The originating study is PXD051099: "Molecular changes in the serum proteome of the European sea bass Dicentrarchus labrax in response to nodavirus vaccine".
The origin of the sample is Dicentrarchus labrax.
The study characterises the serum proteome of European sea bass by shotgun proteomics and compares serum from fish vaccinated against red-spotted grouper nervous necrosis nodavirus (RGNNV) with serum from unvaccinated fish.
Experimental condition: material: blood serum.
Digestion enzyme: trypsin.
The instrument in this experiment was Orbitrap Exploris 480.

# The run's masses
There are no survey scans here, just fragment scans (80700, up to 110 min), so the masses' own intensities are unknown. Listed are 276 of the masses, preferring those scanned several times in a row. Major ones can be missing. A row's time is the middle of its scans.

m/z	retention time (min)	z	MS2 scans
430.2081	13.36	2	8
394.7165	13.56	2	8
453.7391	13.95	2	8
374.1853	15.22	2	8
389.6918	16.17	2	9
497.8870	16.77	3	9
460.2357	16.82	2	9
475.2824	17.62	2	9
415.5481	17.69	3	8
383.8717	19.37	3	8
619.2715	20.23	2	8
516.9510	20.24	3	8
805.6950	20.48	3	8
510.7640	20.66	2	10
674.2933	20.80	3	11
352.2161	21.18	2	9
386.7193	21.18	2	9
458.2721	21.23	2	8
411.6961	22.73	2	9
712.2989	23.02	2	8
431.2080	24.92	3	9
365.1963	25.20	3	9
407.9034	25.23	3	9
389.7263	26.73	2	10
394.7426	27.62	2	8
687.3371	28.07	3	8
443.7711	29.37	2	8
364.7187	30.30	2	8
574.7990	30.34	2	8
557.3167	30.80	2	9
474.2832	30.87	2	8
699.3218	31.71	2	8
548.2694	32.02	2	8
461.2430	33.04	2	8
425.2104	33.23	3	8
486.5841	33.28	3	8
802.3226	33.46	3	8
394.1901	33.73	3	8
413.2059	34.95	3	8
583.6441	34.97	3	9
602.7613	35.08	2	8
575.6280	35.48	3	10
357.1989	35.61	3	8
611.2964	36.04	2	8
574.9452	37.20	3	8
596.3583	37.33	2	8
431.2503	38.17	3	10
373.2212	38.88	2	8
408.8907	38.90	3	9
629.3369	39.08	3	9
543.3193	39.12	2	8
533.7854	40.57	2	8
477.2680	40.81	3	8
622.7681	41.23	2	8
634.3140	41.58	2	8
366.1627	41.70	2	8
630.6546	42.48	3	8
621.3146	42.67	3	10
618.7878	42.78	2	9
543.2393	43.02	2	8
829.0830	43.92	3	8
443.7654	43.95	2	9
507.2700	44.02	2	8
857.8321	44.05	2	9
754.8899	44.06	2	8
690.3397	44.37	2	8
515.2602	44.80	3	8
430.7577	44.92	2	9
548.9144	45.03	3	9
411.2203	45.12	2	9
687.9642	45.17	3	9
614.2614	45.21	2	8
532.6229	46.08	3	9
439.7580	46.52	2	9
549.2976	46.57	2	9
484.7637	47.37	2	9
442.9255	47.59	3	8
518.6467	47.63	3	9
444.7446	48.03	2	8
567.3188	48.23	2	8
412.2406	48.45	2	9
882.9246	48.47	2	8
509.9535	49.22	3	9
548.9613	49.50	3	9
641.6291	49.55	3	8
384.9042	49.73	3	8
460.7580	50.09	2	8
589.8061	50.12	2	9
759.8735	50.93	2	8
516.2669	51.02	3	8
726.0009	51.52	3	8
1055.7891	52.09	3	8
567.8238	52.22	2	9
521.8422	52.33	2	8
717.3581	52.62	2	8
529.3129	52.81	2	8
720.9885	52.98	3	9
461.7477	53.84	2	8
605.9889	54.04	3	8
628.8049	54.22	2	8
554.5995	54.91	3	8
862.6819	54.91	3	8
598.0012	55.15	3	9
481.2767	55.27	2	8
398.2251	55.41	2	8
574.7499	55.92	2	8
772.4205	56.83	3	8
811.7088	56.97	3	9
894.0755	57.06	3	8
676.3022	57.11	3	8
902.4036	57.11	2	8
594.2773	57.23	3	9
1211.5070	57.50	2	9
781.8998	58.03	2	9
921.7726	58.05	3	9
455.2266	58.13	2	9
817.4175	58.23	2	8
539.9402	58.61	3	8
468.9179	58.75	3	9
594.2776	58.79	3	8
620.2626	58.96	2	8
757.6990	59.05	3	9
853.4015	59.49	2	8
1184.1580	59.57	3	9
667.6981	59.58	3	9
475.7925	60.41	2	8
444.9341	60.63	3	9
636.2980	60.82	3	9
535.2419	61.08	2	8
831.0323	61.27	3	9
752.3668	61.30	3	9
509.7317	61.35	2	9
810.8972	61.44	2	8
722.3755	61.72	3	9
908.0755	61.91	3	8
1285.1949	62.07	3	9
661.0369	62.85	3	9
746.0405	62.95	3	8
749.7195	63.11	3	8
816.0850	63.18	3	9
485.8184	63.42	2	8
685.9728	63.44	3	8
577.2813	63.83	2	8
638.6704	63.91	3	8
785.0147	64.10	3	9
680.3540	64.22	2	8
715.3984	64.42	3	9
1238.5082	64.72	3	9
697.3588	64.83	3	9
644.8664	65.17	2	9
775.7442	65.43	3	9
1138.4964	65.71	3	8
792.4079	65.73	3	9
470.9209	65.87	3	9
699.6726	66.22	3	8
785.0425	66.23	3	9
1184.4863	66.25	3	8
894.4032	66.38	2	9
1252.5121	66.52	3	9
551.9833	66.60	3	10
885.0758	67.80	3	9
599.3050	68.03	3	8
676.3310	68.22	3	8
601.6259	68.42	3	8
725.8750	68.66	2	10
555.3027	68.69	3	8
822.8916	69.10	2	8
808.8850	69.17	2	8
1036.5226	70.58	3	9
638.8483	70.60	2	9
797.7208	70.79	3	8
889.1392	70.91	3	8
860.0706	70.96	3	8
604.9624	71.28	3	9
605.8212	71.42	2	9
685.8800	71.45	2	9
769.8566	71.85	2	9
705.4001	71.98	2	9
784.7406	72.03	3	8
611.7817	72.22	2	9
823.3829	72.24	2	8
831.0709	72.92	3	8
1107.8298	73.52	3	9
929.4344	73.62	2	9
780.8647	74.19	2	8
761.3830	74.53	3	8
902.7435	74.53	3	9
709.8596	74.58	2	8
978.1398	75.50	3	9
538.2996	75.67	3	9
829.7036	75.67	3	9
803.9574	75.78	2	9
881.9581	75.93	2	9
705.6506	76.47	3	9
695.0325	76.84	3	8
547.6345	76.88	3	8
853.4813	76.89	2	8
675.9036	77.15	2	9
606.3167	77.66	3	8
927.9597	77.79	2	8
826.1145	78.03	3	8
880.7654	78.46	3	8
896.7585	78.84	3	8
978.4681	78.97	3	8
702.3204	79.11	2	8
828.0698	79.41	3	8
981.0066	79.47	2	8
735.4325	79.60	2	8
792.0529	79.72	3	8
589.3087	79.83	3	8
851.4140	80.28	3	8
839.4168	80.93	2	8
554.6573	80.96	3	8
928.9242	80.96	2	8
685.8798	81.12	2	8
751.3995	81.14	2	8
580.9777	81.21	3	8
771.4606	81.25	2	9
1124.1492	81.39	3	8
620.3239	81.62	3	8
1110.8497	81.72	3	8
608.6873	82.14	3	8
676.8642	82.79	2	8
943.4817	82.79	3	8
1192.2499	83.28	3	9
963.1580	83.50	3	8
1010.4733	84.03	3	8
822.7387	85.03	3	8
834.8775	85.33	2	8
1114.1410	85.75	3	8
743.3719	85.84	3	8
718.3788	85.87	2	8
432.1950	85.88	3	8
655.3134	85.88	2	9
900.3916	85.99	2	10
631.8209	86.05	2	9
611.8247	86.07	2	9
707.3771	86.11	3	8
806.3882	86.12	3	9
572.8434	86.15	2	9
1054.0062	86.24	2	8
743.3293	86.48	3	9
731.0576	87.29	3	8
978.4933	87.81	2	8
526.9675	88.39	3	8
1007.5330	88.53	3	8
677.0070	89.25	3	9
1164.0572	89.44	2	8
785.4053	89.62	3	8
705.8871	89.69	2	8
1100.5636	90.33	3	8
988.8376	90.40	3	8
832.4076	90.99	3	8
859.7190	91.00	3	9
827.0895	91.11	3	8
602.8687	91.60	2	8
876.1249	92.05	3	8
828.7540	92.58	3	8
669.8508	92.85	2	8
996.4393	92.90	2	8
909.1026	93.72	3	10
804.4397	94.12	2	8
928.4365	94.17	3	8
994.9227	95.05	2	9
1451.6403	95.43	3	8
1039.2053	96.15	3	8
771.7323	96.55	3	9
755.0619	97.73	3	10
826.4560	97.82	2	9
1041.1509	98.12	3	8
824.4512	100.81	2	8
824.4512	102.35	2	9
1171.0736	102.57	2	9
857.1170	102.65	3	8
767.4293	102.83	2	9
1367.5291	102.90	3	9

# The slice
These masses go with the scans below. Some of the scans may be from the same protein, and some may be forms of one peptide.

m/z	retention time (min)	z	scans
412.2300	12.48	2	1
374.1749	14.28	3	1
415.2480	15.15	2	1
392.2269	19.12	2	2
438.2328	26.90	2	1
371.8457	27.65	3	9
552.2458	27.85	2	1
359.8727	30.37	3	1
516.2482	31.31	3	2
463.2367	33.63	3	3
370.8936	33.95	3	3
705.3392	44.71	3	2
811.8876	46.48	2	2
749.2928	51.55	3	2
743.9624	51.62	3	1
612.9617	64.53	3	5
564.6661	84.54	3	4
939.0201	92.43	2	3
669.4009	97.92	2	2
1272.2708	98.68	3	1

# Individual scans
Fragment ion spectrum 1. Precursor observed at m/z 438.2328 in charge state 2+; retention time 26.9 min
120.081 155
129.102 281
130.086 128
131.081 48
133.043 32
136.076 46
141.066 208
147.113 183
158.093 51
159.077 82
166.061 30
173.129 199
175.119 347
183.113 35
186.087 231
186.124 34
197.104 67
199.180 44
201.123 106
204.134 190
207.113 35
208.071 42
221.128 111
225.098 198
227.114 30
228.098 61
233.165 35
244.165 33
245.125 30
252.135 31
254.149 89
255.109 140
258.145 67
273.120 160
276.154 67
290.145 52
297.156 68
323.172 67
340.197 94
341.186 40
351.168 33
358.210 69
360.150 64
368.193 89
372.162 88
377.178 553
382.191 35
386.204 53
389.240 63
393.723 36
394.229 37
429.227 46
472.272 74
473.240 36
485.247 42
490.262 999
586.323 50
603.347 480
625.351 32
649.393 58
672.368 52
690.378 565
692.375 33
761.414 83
Best hit: GGASLISDR (very high, 99%)
Source protein: Vitamin K-dependent protein C (A0A8C4GQZ9)
Interpreted peaks:
131.081	internal-AS-CO
141.066	internal-AS-H2O
158.093	a3
159.077	internal-AS
173.129	internal-SL-CO
175.119	y1
183.113	internal-SL-H2O
186.087	b3
201.123	internal-SL
245.125	a4
255.109	b4-H2O
273.120	b4
290.145	y2
358.210	a5
360.150	y3-NH3
368.193	b5-H2O
377.178	y3
386.204	b5
429.227	parent-H2O++
473.240	y4-NH3
490.262	y4
586.323	b7
603.347	y5
672.368	y6-H2O
690.378	y6
761.414	y7

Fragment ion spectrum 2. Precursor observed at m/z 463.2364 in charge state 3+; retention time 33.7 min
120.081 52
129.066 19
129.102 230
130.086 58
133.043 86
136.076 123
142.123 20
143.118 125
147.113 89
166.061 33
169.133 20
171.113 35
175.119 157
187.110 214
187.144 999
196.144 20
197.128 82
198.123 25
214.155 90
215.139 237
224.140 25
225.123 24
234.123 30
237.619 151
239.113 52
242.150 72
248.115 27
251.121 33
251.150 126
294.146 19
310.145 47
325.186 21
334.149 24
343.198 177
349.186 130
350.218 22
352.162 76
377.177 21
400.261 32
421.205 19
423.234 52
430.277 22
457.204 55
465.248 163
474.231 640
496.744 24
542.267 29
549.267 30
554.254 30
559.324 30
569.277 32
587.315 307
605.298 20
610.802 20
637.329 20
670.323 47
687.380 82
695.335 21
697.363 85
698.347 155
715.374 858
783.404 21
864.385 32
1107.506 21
Best hit: NLSEDIQISPDR as its M+1 isotope (low, 60%)
Source protein: Ankyrin-2 (A0A8C4IP48), if the peptide is right
Interpreted peaks:
175.119	y1
237.619	y4++
349.186	y6-H2O++
457.204	y4-NH3
474.231	y4
587.315	y5
697.363	y6-H2O
698.347	y6-NH3
715.374	y6

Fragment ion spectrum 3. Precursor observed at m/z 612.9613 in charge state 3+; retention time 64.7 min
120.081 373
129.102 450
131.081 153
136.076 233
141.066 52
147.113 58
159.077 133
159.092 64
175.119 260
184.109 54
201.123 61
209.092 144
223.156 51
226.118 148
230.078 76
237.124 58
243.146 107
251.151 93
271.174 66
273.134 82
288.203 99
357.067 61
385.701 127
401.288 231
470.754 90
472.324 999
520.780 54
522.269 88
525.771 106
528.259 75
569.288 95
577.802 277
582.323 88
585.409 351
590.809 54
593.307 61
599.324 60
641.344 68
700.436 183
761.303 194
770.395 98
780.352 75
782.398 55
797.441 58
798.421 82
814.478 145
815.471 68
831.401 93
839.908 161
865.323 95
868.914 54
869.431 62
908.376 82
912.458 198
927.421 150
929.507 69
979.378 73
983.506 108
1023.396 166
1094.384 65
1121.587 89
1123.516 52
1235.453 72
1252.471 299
Best hit: GTDDRTDFDNDIALIR (very high, 99%)
Source protein: Vitamin K-dependent protein C (A0A8C4GQZ9)
Interpreted peaks:
120.081	Imm-F
131.081	a2
141.066	b2-H2O
159.077	b2
175.119	y1
230.078	internal-DN
271.174	y2-NH3
288.203	y2
401.288	y3
472.324	y4
585.409	y5
700.436	y6
761.303	b7
782.398	y13++
814.478	y7
831.401	y14-NH3++
839.908	y14++
908.376	b8
929.507	y8
1023.396	b9
1235.453	b11-NH3
1252.471	b11

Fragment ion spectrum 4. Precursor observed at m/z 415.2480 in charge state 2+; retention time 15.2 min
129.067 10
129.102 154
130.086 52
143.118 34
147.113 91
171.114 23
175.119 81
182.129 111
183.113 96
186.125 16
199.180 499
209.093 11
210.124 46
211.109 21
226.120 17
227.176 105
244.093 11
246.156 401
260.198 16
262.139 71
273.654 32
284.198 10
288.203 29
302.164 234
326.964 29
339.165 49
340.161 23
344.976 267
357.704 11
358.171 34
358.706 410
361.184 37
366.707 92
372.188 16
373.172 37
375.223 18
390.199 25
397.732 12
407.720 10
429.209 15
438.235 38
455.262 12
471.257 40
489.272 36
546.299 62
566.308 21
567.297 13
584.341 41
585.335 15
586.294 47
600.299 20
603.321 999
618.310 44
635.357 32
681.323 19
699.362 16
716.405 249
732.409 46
Best hit: ILGGKDAR (very high, 99%)
Source protein: Vitamin K-dependent protein C (A0A8C4GQZ9)
Interpreted peaks:
143.118	internal-LG-CO
171.114	internal-LG
175.119	y1
186.125	internal-GK
199.180	a2
227.176	b2
246.156	y2
273.654	y5++
284.198	b3
302.164	y6++
358.171	internal-GGKD
358.706	y7++
361.184	y3
372.188	internal-GKDA
546.299	y5
584.341	b6
586.294	y6-NH3
603.321	y6
716.405	y7

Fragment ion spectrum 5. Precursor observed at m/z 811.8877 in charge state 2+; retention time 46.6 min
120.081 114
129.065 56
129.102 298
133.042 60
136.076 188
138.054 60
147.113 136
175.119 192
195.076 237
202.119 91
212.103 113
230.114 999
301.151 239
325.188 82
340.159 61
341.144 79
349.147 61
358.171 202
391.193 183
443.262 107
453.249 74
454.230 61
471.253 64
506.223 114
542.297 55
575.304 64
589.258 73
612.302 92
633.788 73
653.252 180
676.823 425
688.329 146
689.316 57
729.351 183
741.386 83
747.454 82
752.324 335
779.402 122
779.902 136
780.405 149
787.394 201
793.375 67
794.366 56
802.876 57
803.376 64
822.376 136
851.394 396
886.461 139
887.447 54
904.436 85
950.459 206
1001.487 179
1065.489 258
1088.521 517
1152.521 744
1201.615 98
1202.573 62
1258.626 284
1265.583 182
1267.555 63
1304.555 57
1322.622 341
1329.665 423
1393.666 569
Best hit: TQAGLSDVVVM(ox)DSER (very high, 99%)
Source protein: Vitamin K-dependent protein C (A0A8C4GQZ9)
Interpreted peaks:
129.065	internal-AG
175.119	y1
202.119	a2
212.103	b2-H2O
230.114	b2
301.151	b3
340.159	b4-H2O
341.144	b4-NH3
358.171	b4
391.193	y3
443.262	a5
453.249	b5-H2O
454.230	b5-NH3
471.253	b5
506.223	y4
589.258	y5-CH4SO
653.252	y5
688.329	y13-H2O++
752.324	y6
787.394	y7-CH4SO
802.876	parent-H2O++
803.376	parent-NH3++
851.394	y7
886.461	y8-CH4SO
950.459	y8
1001.487	y9-CH4SO
1065.489	y9
1088.521	y10-CH4SO
1152.521	y10
1258.626	y12-CH4SO
1322.622	y12
1329.665	y13-CH4SO
1393.666	y13

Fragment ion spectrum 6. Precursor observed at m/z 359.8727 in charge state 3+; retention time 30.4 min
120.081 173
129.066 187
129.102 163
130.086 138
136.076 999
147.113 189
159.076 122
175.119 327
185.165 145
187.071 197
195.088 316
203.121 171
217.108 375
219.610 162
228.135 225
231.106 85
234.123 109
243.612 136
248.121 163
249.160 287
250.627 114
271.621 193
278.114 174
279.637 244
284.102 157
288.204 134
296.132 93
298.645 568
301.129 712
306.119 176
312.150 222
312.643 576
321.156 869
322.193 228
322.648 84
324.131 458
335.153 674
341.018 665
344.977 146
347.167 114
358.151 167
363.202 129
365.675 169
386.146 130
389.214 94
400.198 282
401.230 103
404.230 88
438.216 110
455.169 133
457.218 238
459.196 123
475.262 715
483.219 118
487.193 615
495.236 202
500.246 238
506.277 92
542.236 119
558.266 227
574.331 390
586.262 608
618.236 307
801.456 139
Best hit: LYGGLVDGRK (high, 90%)
Source protein: Vitamin K-dependent protein C (A0A8C4GQZ9)
Interpreted peaks:
129.102	y1-H2O
130.086	y1-NH3
136.076	Imm-Y
147.113	y1
249.160	a2
401.230	y8++
475.262	y4
574.331	y5
801.456	y8

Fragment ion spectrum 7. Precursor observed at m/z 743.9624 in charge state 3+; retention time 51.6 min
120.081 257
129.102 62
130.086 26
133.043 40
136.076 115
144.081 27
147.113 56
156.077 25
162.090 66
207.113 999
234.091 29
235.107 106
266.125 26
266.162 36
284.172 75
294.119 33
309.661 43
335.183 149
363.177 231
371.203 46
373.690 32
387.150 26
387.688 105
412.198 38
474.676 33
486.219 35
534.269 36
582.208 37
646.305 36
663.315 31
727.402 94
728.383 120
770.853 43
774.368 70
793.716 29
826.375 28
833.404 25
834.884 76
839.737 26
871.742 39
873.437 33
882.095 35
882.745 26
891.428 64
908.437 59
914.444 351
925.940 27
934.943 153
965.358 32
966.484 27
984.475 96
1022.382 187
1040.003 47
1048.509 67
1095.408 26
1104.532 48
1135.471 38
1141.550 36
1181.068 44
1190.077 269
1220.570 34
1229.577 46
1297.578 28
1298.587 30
Best hit: C(cam)TQFC(cam)HNFIGGYYC(cam)SC(cam)R (high, 90%)
Source protein: Vitamin K-dependent protein C (A0A8C4GQZ9)
Interpreted peaks:
120.081	Imm-F
133.043	a1
136.076	Imm-Y
234.091	a2
474.676	b7++
582.208	y4
965.358	y7
1022.382	y8
1095.408	b8
1135.471	y9

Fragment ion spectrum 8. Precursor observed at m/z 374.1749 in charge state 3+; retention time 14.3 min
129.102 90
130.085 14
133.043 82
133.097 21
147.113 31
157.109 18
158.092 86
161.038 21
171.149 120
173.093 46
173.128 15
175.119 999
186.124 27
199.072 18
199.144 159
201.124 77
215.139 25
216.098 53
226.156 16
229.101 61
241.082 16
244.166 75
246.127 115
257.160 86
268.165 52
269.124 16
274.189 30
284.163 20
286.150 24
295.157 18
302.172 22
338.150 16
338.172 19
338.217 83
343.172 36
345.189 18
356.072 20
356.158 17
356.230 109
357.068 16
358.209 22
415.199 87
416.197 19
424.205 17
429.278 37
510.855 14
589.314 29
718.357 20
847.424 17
Best hit: C(cam)IEEC(cam)GKPK (high, 90%)
Source protein: a variant or close relative of Vitamin K-dependent protein C (A0A8C4GQZ9)
Interpreted peaks:
129.102	y1-H2O
130.085	y1-NH3
133.043	a1
147.113	y1
226.156	y2-H2O
244.166	y2
246.127	a2
295.157	y5++
415.199	y7-H2O++
424.205	y7++
429.278	y4
589.314	y5
718.357	y6

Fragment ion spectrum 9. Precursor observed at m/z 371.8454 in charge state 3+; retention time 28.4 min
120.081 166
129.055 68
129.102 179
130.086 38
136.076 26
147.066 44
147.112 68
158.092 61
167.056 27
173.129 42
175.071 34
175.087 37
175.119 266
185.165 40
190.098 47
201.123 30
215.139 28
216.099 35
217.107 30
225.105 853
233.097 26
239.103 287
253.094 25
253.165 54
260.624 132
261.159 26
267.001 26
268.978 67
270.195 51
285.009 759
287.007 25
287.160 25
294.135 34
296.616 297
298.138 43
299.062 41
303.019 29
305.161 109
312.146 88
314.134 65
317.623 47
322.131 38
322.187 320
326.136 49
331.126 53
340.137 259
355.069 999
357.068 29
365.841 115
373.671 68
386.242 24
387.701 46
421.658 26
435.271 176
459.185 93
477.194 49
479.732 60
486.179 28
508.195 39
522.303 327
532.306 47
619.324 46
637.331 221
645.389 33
Best hit: SSDSNTSFLR (very low, 35%)
Source protein: a variant or close relative of Ankyrin-2 (A0A8C4IP48), if the peptide is right
Interpreted peaks:
120.081	Imm-F
158.092	y1-NH3
175.071	b2
175.119	y1
270.195	y2-H2O
365.841	parent-H2O+++
435.271	y3
522.303	y4

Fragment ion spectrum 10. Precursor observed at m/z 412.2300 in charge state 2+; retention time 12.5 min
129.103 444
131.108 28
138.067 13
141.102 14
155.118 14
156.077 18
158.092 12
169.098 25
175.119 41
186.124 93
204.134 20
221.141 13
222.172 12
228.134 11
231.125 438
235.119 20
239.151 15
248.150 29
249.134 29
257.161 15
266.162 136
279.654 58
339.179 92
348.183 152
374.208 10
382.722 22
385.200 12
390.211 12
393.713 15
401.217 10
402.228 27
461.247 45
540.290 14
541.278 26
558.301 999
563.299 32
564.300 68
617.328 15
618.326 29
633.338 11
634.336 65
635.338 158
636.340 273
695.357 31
Best hit: KHPASAGR (very high, 99%)
Source protein: Vitamin K-dependent protein C (A0A8C4GQZ9)
Interpreted peaks:
141.102	internal-PA-CO
158.092	y1-NH3
169.098	internal-PA
175.119	y1
231.125	y5++
235.119	internal-HP
248.150	b2-H2O
249.134	b2-NH3
266.162	b2
279.654	y6++
339.179	y7-H2O++
348.183	y7++
390.211	y4
461.247	y5
540.290	y6-H2O
541.278	y6-NH3
558.301	y6
695.357	y7

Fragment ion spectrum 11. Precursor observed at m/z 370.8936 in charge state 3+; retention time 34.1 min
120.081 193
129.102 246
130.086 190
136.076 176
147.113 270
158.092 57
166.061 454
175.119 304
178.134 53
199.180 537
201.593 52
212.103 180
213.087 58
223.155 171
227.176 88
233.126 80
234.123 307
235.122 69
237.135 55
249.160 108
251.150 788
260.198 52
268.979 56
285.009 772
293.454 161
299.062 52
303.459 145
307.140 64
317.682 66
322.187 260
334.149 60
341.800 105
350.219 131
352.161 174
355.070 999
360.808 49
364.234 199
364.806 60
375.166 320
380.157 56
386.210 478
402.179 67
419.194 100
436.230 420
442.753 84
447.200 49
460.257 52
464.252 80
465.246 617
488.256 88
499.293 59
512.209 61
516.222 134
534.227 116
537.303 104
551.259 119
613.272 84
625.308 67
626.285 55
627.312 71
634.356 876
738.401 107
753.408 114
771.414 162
Best hit: IIIHPNYIK (very high, 99%)
Source protein: Vitamin K-dependent protein C (A0A8C4GQZ9)
Interpreted peaks:
129.102	y1-H2O
130.086	y1-NH3
136.076	Imm-Y
147.113	y1
199.180	a2
227.176	b2
260.198	y2
317.682	y5++
364.234	internal-IIH
375.166	internal-PNY
386.210	y6++
442.753	y7++
499.293	y8++
537.303	y4
634.356	y5
771.414	y6
Looks chimeric with: IHVDPDNFR (3+, m/z 371.52): y1 175.119, b2 251.150, y2 322.187, b3 350.219, y3 436.230, b4 465.246, y4 551.259

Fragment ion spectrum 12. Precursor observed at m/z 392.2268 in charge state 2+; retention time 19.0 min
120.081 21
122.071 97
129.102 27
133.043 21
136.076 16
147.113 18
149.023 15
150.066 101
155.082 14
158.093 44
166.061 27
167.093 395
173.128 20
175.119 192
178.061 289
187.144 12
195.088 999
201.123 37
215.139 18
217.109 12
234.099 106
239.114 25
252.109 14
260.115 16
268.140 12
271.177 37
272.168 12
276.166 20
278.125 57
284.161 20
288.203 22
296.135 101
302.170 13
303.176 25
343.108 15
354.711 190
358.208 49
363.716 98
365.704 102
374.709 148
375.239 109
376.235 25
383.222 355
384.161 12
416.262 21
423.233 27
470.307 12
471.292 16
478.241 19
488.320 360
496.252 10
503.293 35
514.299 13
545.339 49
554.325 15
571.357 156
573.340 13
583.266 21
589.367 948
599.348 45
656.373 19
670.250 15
Best hit: GHTLSIR (very high, 99%)
Source protein: Vitamin K-dependent protein C (A0A8C4GQZ9)
Interpreted peaks:
158.093	y1-NH3
167.093	a2
173.128	internal-LS-CO
175.119	y1
187.144	internal-TL-CO
195.088	b2
201.123	internal-LS
215.139	internal-TL
239.114	internal-HT
268.140	a3
271.177	y2-NH3
278.125	b3-H2O
284.161	internal-TLS-H2O
288.203	y2
296.135	b3
302.170	internal-TLS
354.711	y6-H2O++
358.208	y3-NH3
363.716	y6++
375.239	y3
383.222	parent-H2O++
470.307	y4-H2O
471.292	y4-NH3
478.241	b5-H2O
488.320	y4
496.252	b5
571.357	y5-H2O
589.367	y5

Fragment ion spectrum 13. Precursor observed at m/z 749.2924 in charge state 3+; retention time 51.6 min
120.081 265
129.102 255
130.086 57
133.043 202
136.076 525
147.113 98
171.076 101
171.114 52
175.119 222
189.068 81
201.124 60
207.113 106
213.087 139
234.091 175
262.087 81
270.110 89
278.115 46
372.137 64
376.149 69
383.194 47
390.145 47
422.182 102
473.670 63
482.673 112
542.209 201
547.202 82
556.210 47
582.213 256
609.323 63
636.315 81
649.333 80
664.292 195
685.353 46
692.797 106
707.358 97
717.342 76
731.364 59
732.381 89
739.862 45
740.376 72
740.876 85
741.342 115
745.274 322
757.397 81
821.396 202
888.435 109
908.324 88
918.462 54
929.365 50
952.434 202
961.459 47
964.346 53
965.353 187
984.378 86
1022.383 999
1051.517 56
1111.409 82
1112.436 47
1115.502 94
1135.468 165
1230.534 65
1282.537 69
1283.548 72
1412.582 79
Relative to scan 7, the neutral mass is about 15.99 Da heavier. The peaks in common include that scan's y4, y7, y8 and y9. Moved by the same mass, divided by the ion's charge: that scan's b7++ to 482.673, b8 to 1111.409.
Best hit: C(cam)TQFC(cam)H(ox)NFIGGYYC(cam)SC(cam)R (moderate, 65%)
Source protein: Vitamin K-dependent protein C (A0A8C4GQZ9), if the peptide is right
Interpreted peaks:
120.081	Imm-F
133.043	a1
136.076	Imm-Y
171.114	internal-IG
175.119	y1
234.091	a2
262.087	b2
278.115	internal-GGY
372.137	b3-H2O
390.145	b3
422.182	y3
473.670	b7-H2O++
482.673	b7++
547.202	b8-H2O++
556.210	b8++
582.213	y4
745.274	y5
964.346	b7
965.353	y7
984.378	y15-NH3++
1022.383	y8
1111.409	b8
1135.468	y9
1282.537	y10
1283.548	y10 13C

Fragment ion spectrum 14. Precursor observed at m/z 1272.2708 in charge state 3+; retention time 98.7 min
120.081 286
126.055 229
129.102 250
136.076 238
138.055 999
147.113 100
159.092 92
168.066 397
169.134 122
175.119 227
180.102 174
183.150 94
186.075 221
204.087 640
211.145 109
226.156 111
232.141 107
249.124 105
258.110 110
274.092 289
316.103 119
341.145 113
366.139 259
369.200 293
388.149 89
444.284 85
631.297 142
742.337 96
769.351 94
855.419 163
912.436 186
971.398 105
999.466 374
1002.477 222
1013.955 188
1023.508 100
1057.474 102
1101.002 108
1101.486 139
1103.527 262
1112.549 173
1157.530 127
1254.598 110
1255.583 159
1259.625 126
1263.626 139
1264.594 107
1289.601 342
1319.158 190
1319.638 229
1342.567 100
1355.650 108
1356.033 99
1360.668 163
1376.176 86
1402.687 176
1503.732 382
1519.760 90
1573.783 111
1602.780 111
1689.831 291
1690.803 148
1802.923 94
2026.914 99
Best hit: EFEELQSTVNPLLLSSPGGC(cam)LSLSFHSDYSNTER as its M+1 isotope (high, 90%)
Source protein: Vitamin K-dependent protein C (A0A8C4GQZ9)
Interpreted peaks:
120.081	Imm-F
136.076	Imm-Y
175.119	y1
249.124	a2
388.149	b3-H2O
769.351	y6
971.398	y8
1013.955	y18++
1057.474	y19++
1101.002	y20++
1157.530	y21++
1319.158	y24++
1342.567	y11
1376.176	y25++
1519.760	y28++
2026.914	y18

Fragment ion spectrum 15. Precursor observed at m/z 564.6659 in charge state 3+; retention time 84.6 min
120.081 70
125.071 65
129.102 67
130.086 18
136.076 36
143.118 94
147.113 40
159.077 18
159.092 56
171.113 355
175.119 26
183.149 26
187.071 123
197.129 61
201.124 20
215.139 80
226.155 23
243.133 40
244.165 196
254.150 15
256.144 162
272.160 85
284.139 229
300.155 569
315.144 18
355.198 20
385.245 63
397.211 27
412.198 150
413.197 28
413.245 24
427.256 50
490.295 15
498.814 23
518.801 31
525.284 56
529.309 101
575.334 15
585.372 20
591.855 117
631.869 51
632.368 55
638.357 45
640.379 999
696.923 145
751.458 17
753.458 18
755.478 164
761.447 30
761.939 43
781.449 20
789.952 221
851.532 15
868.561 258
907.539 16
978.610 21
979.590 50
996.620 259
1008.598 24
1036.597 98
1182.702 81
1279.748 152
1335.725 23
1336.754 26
Best hit: LGEIPWQLLIREPK (very high, 99%)
Source protein: Vitamin K-dependent protein C (A0A8C4GQZ9)
Interpreted peaks:
129.102	y1-H2O
130.086	y1-NH3
143.118	a2
147.113	y1
159.077	internal-GE-CO
159.092	Imm-W
171.113	b2
187.071	internal-GE
215.139	internal-EI-CO
226.155	y2-H2O
243.133	internal-EI
244.165	y2
256.144	internal-PW-CO
272.160	a3
284.139	internal-PW
300.155	b3
315.144	internal-WQ
355.198	y3-H2O
397.211	internal-GEIP
412.198	internal-PWQ
490.295	y8-NH3++
498.814	y8++
525.284	internal-IPWQ
529.309	y4
591.855	y9++
631.869	y10-NH3++
632.368	y10-NH3++ 13C
640.379	y10++
696.923	y11++
755.478	y6
761.447	y12++
789.952	y13++
851.532	y7-NH3
868.561	y7
978.610	y8-H2O
979.590	y8-NH3
996.620	y8
1182.702	y9
1279.748	y10

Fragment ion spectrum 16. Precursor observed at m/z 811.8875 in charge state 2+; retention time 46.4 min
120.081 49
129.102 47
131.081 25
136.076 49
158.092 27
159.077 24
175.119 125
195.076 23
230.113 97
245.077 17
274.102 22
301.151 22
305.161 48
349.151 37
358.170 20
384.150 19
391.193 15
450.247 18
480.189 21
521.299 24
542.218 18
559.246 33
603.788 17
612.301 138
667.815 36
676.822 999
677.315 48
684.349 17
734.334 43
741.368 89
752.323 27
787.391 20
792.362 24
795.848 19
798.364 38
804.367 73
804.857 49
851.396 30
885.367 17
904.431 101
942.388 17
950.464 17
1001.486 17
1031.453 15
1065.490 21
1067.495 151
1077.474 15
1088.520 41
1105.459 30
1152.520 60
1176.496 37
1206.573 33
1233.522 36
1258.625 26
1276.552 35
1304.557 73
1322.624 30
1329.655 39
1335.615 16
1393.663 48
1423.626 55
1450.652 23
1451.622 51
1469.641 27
The same precursor as scan 5 and at about the same time. Recurring here: scan 5's y3, y6, y7, y8, y9, y10, y12 and y13.
Best hit: TQAGLSDVVVM(ox)DSER (very high, 99%)
Source protein: Vitamin K-dependent protein C (A0A8C4GQZ9)
Interpreted peaks:
158.092	y1-NH3
175.119	y1
230.113	b2
301.151	b3
358.170	b4
391.193	y3
752.323	y6
787.391	y7-CH4SO
851.396	y7
950.464	y8
1001.486	y9-CH4SO
1065.490	y9
1088.520	y10-CH4SO
1152.520	y10
1258.625	y12-CH4SO
1322.624	y12
1393.663	y13

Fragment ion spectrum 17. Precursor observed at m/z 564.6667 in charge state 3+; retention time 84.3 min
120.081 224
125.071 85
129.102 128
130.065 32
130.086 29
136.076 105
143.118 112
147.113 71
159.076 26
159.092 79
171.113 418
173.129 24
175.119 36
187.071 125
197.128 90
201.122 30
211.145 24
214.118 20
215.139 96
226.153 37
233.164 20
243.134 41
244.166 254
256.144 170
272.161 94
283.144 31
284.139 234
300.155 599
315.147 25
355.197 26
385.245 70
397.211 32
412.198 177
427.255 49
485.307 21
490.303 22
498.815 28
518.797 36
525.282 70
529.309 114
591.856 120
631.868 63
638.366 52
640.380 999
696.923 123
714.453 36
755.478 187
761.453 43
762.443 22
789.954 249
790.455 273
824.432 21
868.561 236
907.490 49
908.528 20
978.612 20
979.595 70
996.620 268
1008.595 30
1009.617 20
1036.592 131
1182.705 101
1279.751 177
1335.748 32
The same precursor as scan 15 and at about the same time. The peaks in common include that scan's y8, y8++, y9, y9++, y10, y10++, y11++ and y13++.
Best hit: LGEIPWQLLIREPK (very high, 99%)
Source protein: Vitamin K-dependent protein C (A0A8C4GQZ9)
Interpreted peaks:
129.102	y1-H2O
130.086	y1-NH3
143.118	a2
147.113	y1
159.076	internal-GE-CO
159.092	Imm-W
171.113	b2
187.071	internal-GE
211.145	internal-IP
215.139	internal-EI-CO
226.153	y2-H2O
243.134	internal-EI
244.166	y2
256.144	internal-PW-CO
272.161	a3
284.139	internal-PW
300.155	b3
315.147	internal-WQ
355.197	y3-H2O
397.211	internal-GEIP
412.198	internal-PWQ
490.303	y8-NH3++
498.815	y8++
525.282	internal-IPWQ
529.309	y4
591.856	y9++
631.868	y10-NH3++
638.366	internal-PWQLL
640.380	y10++
696.923	y11++
755.478	y6
789.954	y13++
790.455	y13++ 13C
824.432	b7
868.561	y7
978.612	y8-H2O
979.595	y8-NH3
996.620	y8
1182.705	y9
1279.751	y10

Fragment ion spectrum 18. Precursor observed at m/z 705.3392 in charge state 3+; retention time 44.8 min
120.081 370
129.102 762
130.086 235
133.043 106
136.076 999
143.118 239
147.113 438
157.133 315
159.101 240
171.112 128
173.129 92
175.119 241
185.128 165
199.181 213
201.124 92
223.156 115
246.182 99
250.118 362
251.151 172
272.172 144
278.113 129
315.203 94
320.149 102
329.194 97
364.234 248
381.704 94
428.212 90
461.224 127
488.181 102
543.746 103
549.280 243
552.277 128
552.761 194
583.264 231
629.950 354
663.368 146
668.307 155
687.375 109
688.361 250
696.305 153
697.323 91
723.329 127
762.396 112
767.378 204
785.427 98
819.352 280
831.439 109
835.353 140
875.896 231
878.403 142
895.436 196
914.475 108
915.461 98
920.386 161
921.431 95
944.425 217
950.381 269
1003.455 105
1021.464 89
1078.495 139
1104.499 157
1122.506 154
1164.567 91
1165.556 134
Best hit: LIHLDLEDSKDC(cam)ENDAVK (very high, 99%)
Source protein: Vitamin K-dependent protein C (A0A8C4GQZ9)
Interpreted peaks:
129.102	y1-H2O
130.086	y1-NH3
133.043	Imm-C(cam)
147.113	y1
199.181	a2
246.182	y2
364.234	b3
583.264	y10++
629.950	y16+++
819.352	y14++
835.353	y7
875.896	y15++
944.425	y16++
950.381	y8
1078.495	y9

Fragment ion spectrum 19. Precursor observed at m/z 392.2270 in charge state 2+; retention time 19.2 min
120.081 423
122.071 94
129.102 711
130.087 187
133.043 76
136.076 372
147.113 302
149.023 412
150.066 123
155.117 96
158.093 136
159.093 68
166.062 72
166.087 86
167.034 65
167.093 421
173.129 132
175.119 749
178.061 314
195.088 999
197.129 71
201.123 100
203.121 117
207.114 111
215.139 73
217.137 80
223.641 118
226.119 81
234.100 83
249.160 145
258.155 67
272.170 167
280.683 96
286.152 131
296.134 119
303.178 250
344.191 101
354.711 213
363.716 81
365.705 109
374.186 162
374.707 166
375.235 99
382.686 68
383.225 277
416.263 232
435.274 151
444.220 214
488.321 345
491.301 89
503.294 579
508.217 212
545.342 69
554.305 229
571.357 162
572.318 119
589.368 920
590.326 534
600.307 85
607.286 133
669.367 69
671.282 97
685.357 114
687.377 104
Same precursor as scan 12 and at about the same time. The peaks in common include that scan's b2, b3, y1, y3, y4, y5 and y6++.
Best hit: GHTLSIR (high, 95%)
Source protein: Vitamin K-dependent protein C (A0A8C4GQZ9)
Interpreted peaks:
158.093	y1-NH3
167.093	a2
175.119	y1
195.088	b2
296.134	b3
354.711	y6-H2O++
363.716	y6++
375.235	y3
383.225	parent-H2O++
488.321	y4
571.357	y5-H2O
589.368	y5

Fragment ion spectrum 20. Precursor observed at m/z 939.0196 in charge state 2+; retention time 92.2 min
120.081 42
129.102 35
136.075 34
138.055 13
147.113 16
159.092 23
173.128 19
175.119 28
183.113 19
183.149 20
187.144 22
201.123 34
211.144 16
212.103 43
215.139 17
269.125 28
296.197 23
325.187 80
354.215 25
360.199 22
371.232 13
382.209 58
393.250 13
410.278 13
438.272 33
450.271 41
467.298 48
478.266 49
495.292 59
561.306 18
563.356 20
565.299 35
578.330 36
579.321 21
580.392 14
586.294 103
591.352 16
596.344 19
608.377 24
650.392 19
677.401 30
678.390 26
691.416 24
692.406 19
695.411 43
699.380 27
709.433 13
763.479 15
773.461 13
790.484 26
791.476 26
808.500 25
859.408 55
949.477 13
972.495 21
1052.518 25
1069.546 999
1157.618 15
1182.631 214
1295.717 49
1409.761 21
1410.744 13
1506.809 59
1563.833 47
Best hit: VTLGPNLLPIC(cam)LPEANR (very high, 99%)
Source protein: Vitamin K-dependent protein C (A0A8C4GQZ9)
Interpreted peaks:
173.128	a2
175.119	y1
183.113	b2-H2O
183.149	internal-LP-CO
187.144	internal-TL-CO
201.123	b2
211.144	internal-LP
212.103	internal-PN
215.139	internal-TL
269.125	internal-GPN
296.197	b3-H2O
325.187	internal-PNL
360.199	y3
371.232	b4
382.209	internal-LGPN
438.272	internal-PNLL
450.271	b5-H2O
565.299	b6-NH3
586.294	y5
677.401	b7-H2O
695.411	b7
699.380	y6
790.484	b8-H2O
808.500	b8
859.408	y7
972.495	y8
1052.518	y9-NH3
1069.546	y9
1182.631	y10
1295.717	y11
1409.761	y12
1506.809	y13
1563.833	y14

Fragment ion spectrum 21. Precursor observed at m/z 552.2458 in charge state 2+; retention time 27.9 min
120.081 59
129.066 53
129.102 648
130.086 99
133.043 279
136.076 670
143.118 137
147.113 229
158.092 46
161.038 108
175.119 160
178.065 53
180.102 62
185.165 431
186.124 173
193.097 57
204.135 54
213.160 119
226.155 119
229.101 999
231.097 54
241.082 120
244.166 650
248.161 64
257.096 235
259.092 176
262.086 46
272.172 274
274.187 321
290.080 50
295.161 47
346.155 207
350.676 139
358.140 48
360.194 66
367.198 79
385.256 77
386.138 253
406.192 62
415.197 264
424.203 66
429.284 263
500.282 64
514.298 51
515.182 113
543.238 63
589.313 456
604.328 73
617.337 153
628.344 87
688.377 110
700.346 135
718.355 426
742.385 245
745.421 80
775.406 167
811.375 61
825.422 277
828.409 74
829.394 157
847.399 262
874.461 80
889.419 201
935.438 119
Against scan 8, the neutral mass is about 17.03 Da lighter. Recurring here: that scan's y1, y2, y4, y5, y5++, y6 and y7++.
Best hit: C(pyrocam)IEEC(cam)GKPK (moderate, 75%)
Source protein: a variant or close relative of Vitamin K-dependent protein C (A0A8C4GQZ9), if the peptide is right
Interpreted peaks:
129.102	y1-H2O
130.086	y1-NH3
133.043	Imm-C(cam)
147.113	y1
186.124	internal-GK
226.155	y2-H2O
229.101	a2
231.097	internal-EE-CO
241.082	internal-EE-H2O
244.166	y2
257.096	b2
259.092	internal-EE
262.086	internal-EC(cam)-CO
290.080	internal-EC(cam)
295.161	y5++
346.155	internal-C(cam)GK
350.676	y6-H2O++
358.140	a3
386.138	b3
415.197	y7-H2O++
424.203	y7++
429.284	y4
515.182	b4
543.238	parent-H2O++
589.313	y5
700.346	y6-H2O
718.355	y6
829.394	y7-H2O
847.399	y7

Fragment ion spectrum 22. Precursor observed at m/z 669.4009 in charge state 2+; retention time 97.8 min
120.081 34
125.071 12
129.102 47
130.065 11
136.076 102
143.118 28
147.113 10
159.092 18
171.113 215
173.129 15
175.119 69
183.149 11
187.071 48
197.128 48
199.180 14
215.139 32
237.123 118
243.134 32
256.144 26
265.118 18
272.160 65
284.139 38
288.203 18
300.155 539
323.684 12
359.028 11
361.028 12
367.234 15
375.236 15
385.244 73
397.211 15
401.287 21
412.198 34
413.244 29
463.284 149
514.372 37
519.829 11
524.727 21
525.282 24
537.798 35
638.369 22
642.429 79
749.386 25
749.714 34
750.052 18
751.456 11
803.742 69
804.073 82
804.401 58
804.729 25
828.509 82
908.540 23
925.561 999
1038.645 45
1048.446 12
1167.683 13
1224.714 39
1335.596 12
Against scan 15, the neutral mass is about 354.19 Da lighter. The peaks in common include scan 15's b2 and b3. Shifted by that mass: that scan's y4 to 175.119 (y1 here), y6 to 401.287 (y3 here), y7 to 514.372 (y4 here), y8 to 642.429 (y5 here), y9 to 828.509 (y6 here).
Best hit: LGEIPWQLLIR (very high, 99%)
Source protein: Vitamin K-dependent protein C (A0A8C4GQZ9)
Interpreted peaks:
143.118	a2
159.092	Imm-W
171.113	b2
175.119	y1
187.071	internal-GE
215.139	internal-EI-CO
243.134	internal-EI
256.144	internal-PW-CO
272.160	a3
284.139	internal-PW
288.203	y2
300.155	b3
385.244	a4
397.211	internal-GEIP
401.287	y3
412.198	internal-PWQ
413.244	b4
463.284	y7++
514.372	y4
519.829	y8++
525.282	internal-IPWQ
638.369	internal-PWQLL
642.429	y5
828.509	y6
908.540	y7-NH3
925.561	y7
1038.645	y8
1167.683	y9
1224.714	y10

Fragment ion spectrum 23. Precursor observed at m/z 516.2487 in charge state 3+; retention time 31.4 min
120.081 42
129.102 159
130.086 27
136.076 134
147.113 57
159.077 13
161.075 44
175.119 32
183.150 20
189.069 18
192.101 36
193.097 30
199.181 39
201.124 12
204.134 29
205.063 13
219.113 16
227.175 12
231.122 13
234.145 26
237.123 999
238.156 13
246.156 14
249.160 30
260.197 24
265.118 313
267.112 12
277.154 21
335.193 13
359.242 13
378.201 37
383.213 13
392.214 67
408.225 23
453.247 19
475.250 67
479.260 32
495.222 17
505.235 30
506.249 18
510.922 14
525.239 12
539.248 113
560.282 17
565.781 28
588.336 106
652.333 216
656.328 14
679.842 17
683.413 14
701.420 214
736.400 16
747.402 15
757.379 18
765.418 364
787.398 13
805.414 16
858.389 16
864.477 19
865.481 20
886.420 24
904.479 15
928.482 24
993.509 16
Best hit: GMVEHEQGTVAGFGK (high, 90%)
Source protein: Vitamin K-dependent protein C (A0A8C4GQZ9)
Interpreted peaks:
120.081	Imm-F
129.102	y1-H2O
130.086	y1-NH3
147.113	y1
161.075	a2
189.069	b2
204.134	y2
408.225	y4
479.260	y5
565.781	y11++
679.842	y13++
736.400	y8
993.509	y10
Looks chimeric with: TYLIM(ox)GTSK (2+, m/z 515.27): y2 234.145, b2 265.118, y3 335.193, b3 378.201, y4 392.214, y5 539.248, y6 652.333, y7 765.418, y8 928.482

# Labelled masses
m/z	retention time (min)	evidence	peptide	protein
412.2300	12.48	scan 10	KHPASAGR	Vitamin K-dependent protein C (A0A8C4GQZ9)
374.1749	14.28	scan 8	C(cam)IEEC(cam)GKPK	a variant or close relative of Vitamin K-dependent protein C (A0A8C4GQZ9)
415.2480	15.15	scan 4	ILGGKDAR	Vitamin K-dependent protein C (A0A8C4GQZ9)
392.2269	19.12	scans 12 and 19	GHTLSIR	Vitamin K-dependent protein C (A0A8C4GQZ9)
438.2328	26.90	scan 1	GGASLISDR	Vitamin K-dependent protein C (A0A8C4GQZ9)
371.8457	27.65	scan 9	SSDSNTSFLR (only a guess)	a variant or close relative of Ankyrin-2 (A0A8C4IP48), if the peptide is right
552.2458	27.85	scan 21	C(pyrocam)IEEC(cam)GKPK (uncertain)	a variant or close relative of Vitamin K-dependent protein C (A0A8C4GQZ9), if the peptide is right
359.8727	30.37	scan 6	LYGGLVDGRK	Vitamin K-dependent protein C (A0A8C4GQZ9)
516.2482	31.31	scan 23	GMVEHEQGTVAGFGK	Vitamin K-dependent protein C (A0A8C4GQZ9)
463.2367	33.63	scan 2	NLSEDIQISPDR as its M+1 isotope (uncertain)	Ankyrin-2 (A0A8C4IP48), if the peptide is right
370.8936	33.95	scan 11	IIIHPNYIK	Vitamin K-dependent protein C (A0A8C4GQZ9)
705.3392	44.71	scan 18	LIHLDLEDSKDC(cam)ENDAVK	Vitamin K-dependent protein C (A0A8C4GQZ9)
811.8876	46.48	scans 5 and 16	TQAGLSDVVVM(ox)DSER	Vitamin K-dependent protein C (A0A8C4GQZ9)
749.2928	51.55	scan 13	C(cam)TQFC(cam)H(ox)NFIGGYYC(cam)SC(cam)R (uncertain)	Vitamin K-dependent protein C (A0A8C4GQZ9), if the peptide is right
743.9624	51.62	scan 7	C(cam)TQFC(cam)HNFIGGYYC(cam)SC(cam)R	Vitamin K-dependent protein C (A0A8C4GQZ9)
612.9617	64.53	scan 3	GTDDRTDFDNDIALIR	Vitamin K-dependent protein C (A0A8C4GQZ9)
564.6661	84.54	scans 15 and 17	LGEIPWQLLIREPK	Vitamin K-dependent protein C (A0A8C4GQZ9)
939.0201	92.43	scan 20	VTLGPNLLPIC(cam)LPEANR	Vitamin K-dependent protein C (A0A8C4GQZ9)
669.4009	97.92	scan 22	LGEIPWQLLIR	Vitamin K-dependent protein C (A0A8C4GQZ9)
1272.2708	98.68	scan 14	EFEELQSTVNPLLLSSPGGC(cam)LSLSFHSDYSNTER as its M+1 isotope	Vitamin K-dependent protein C (A0A8C4GQZ9)

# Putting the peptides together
- Scans 1, 3, 4, 5, 6, 7, 8, 10, 11, 12, 14, 15, 16, 17, 18, 19, 20, 22 and 23: 16 peptides of Vitamin K-dependent protein C (A0A8C4GQZ9) or of its close relatives. Scans 13 and 21 may belong here too.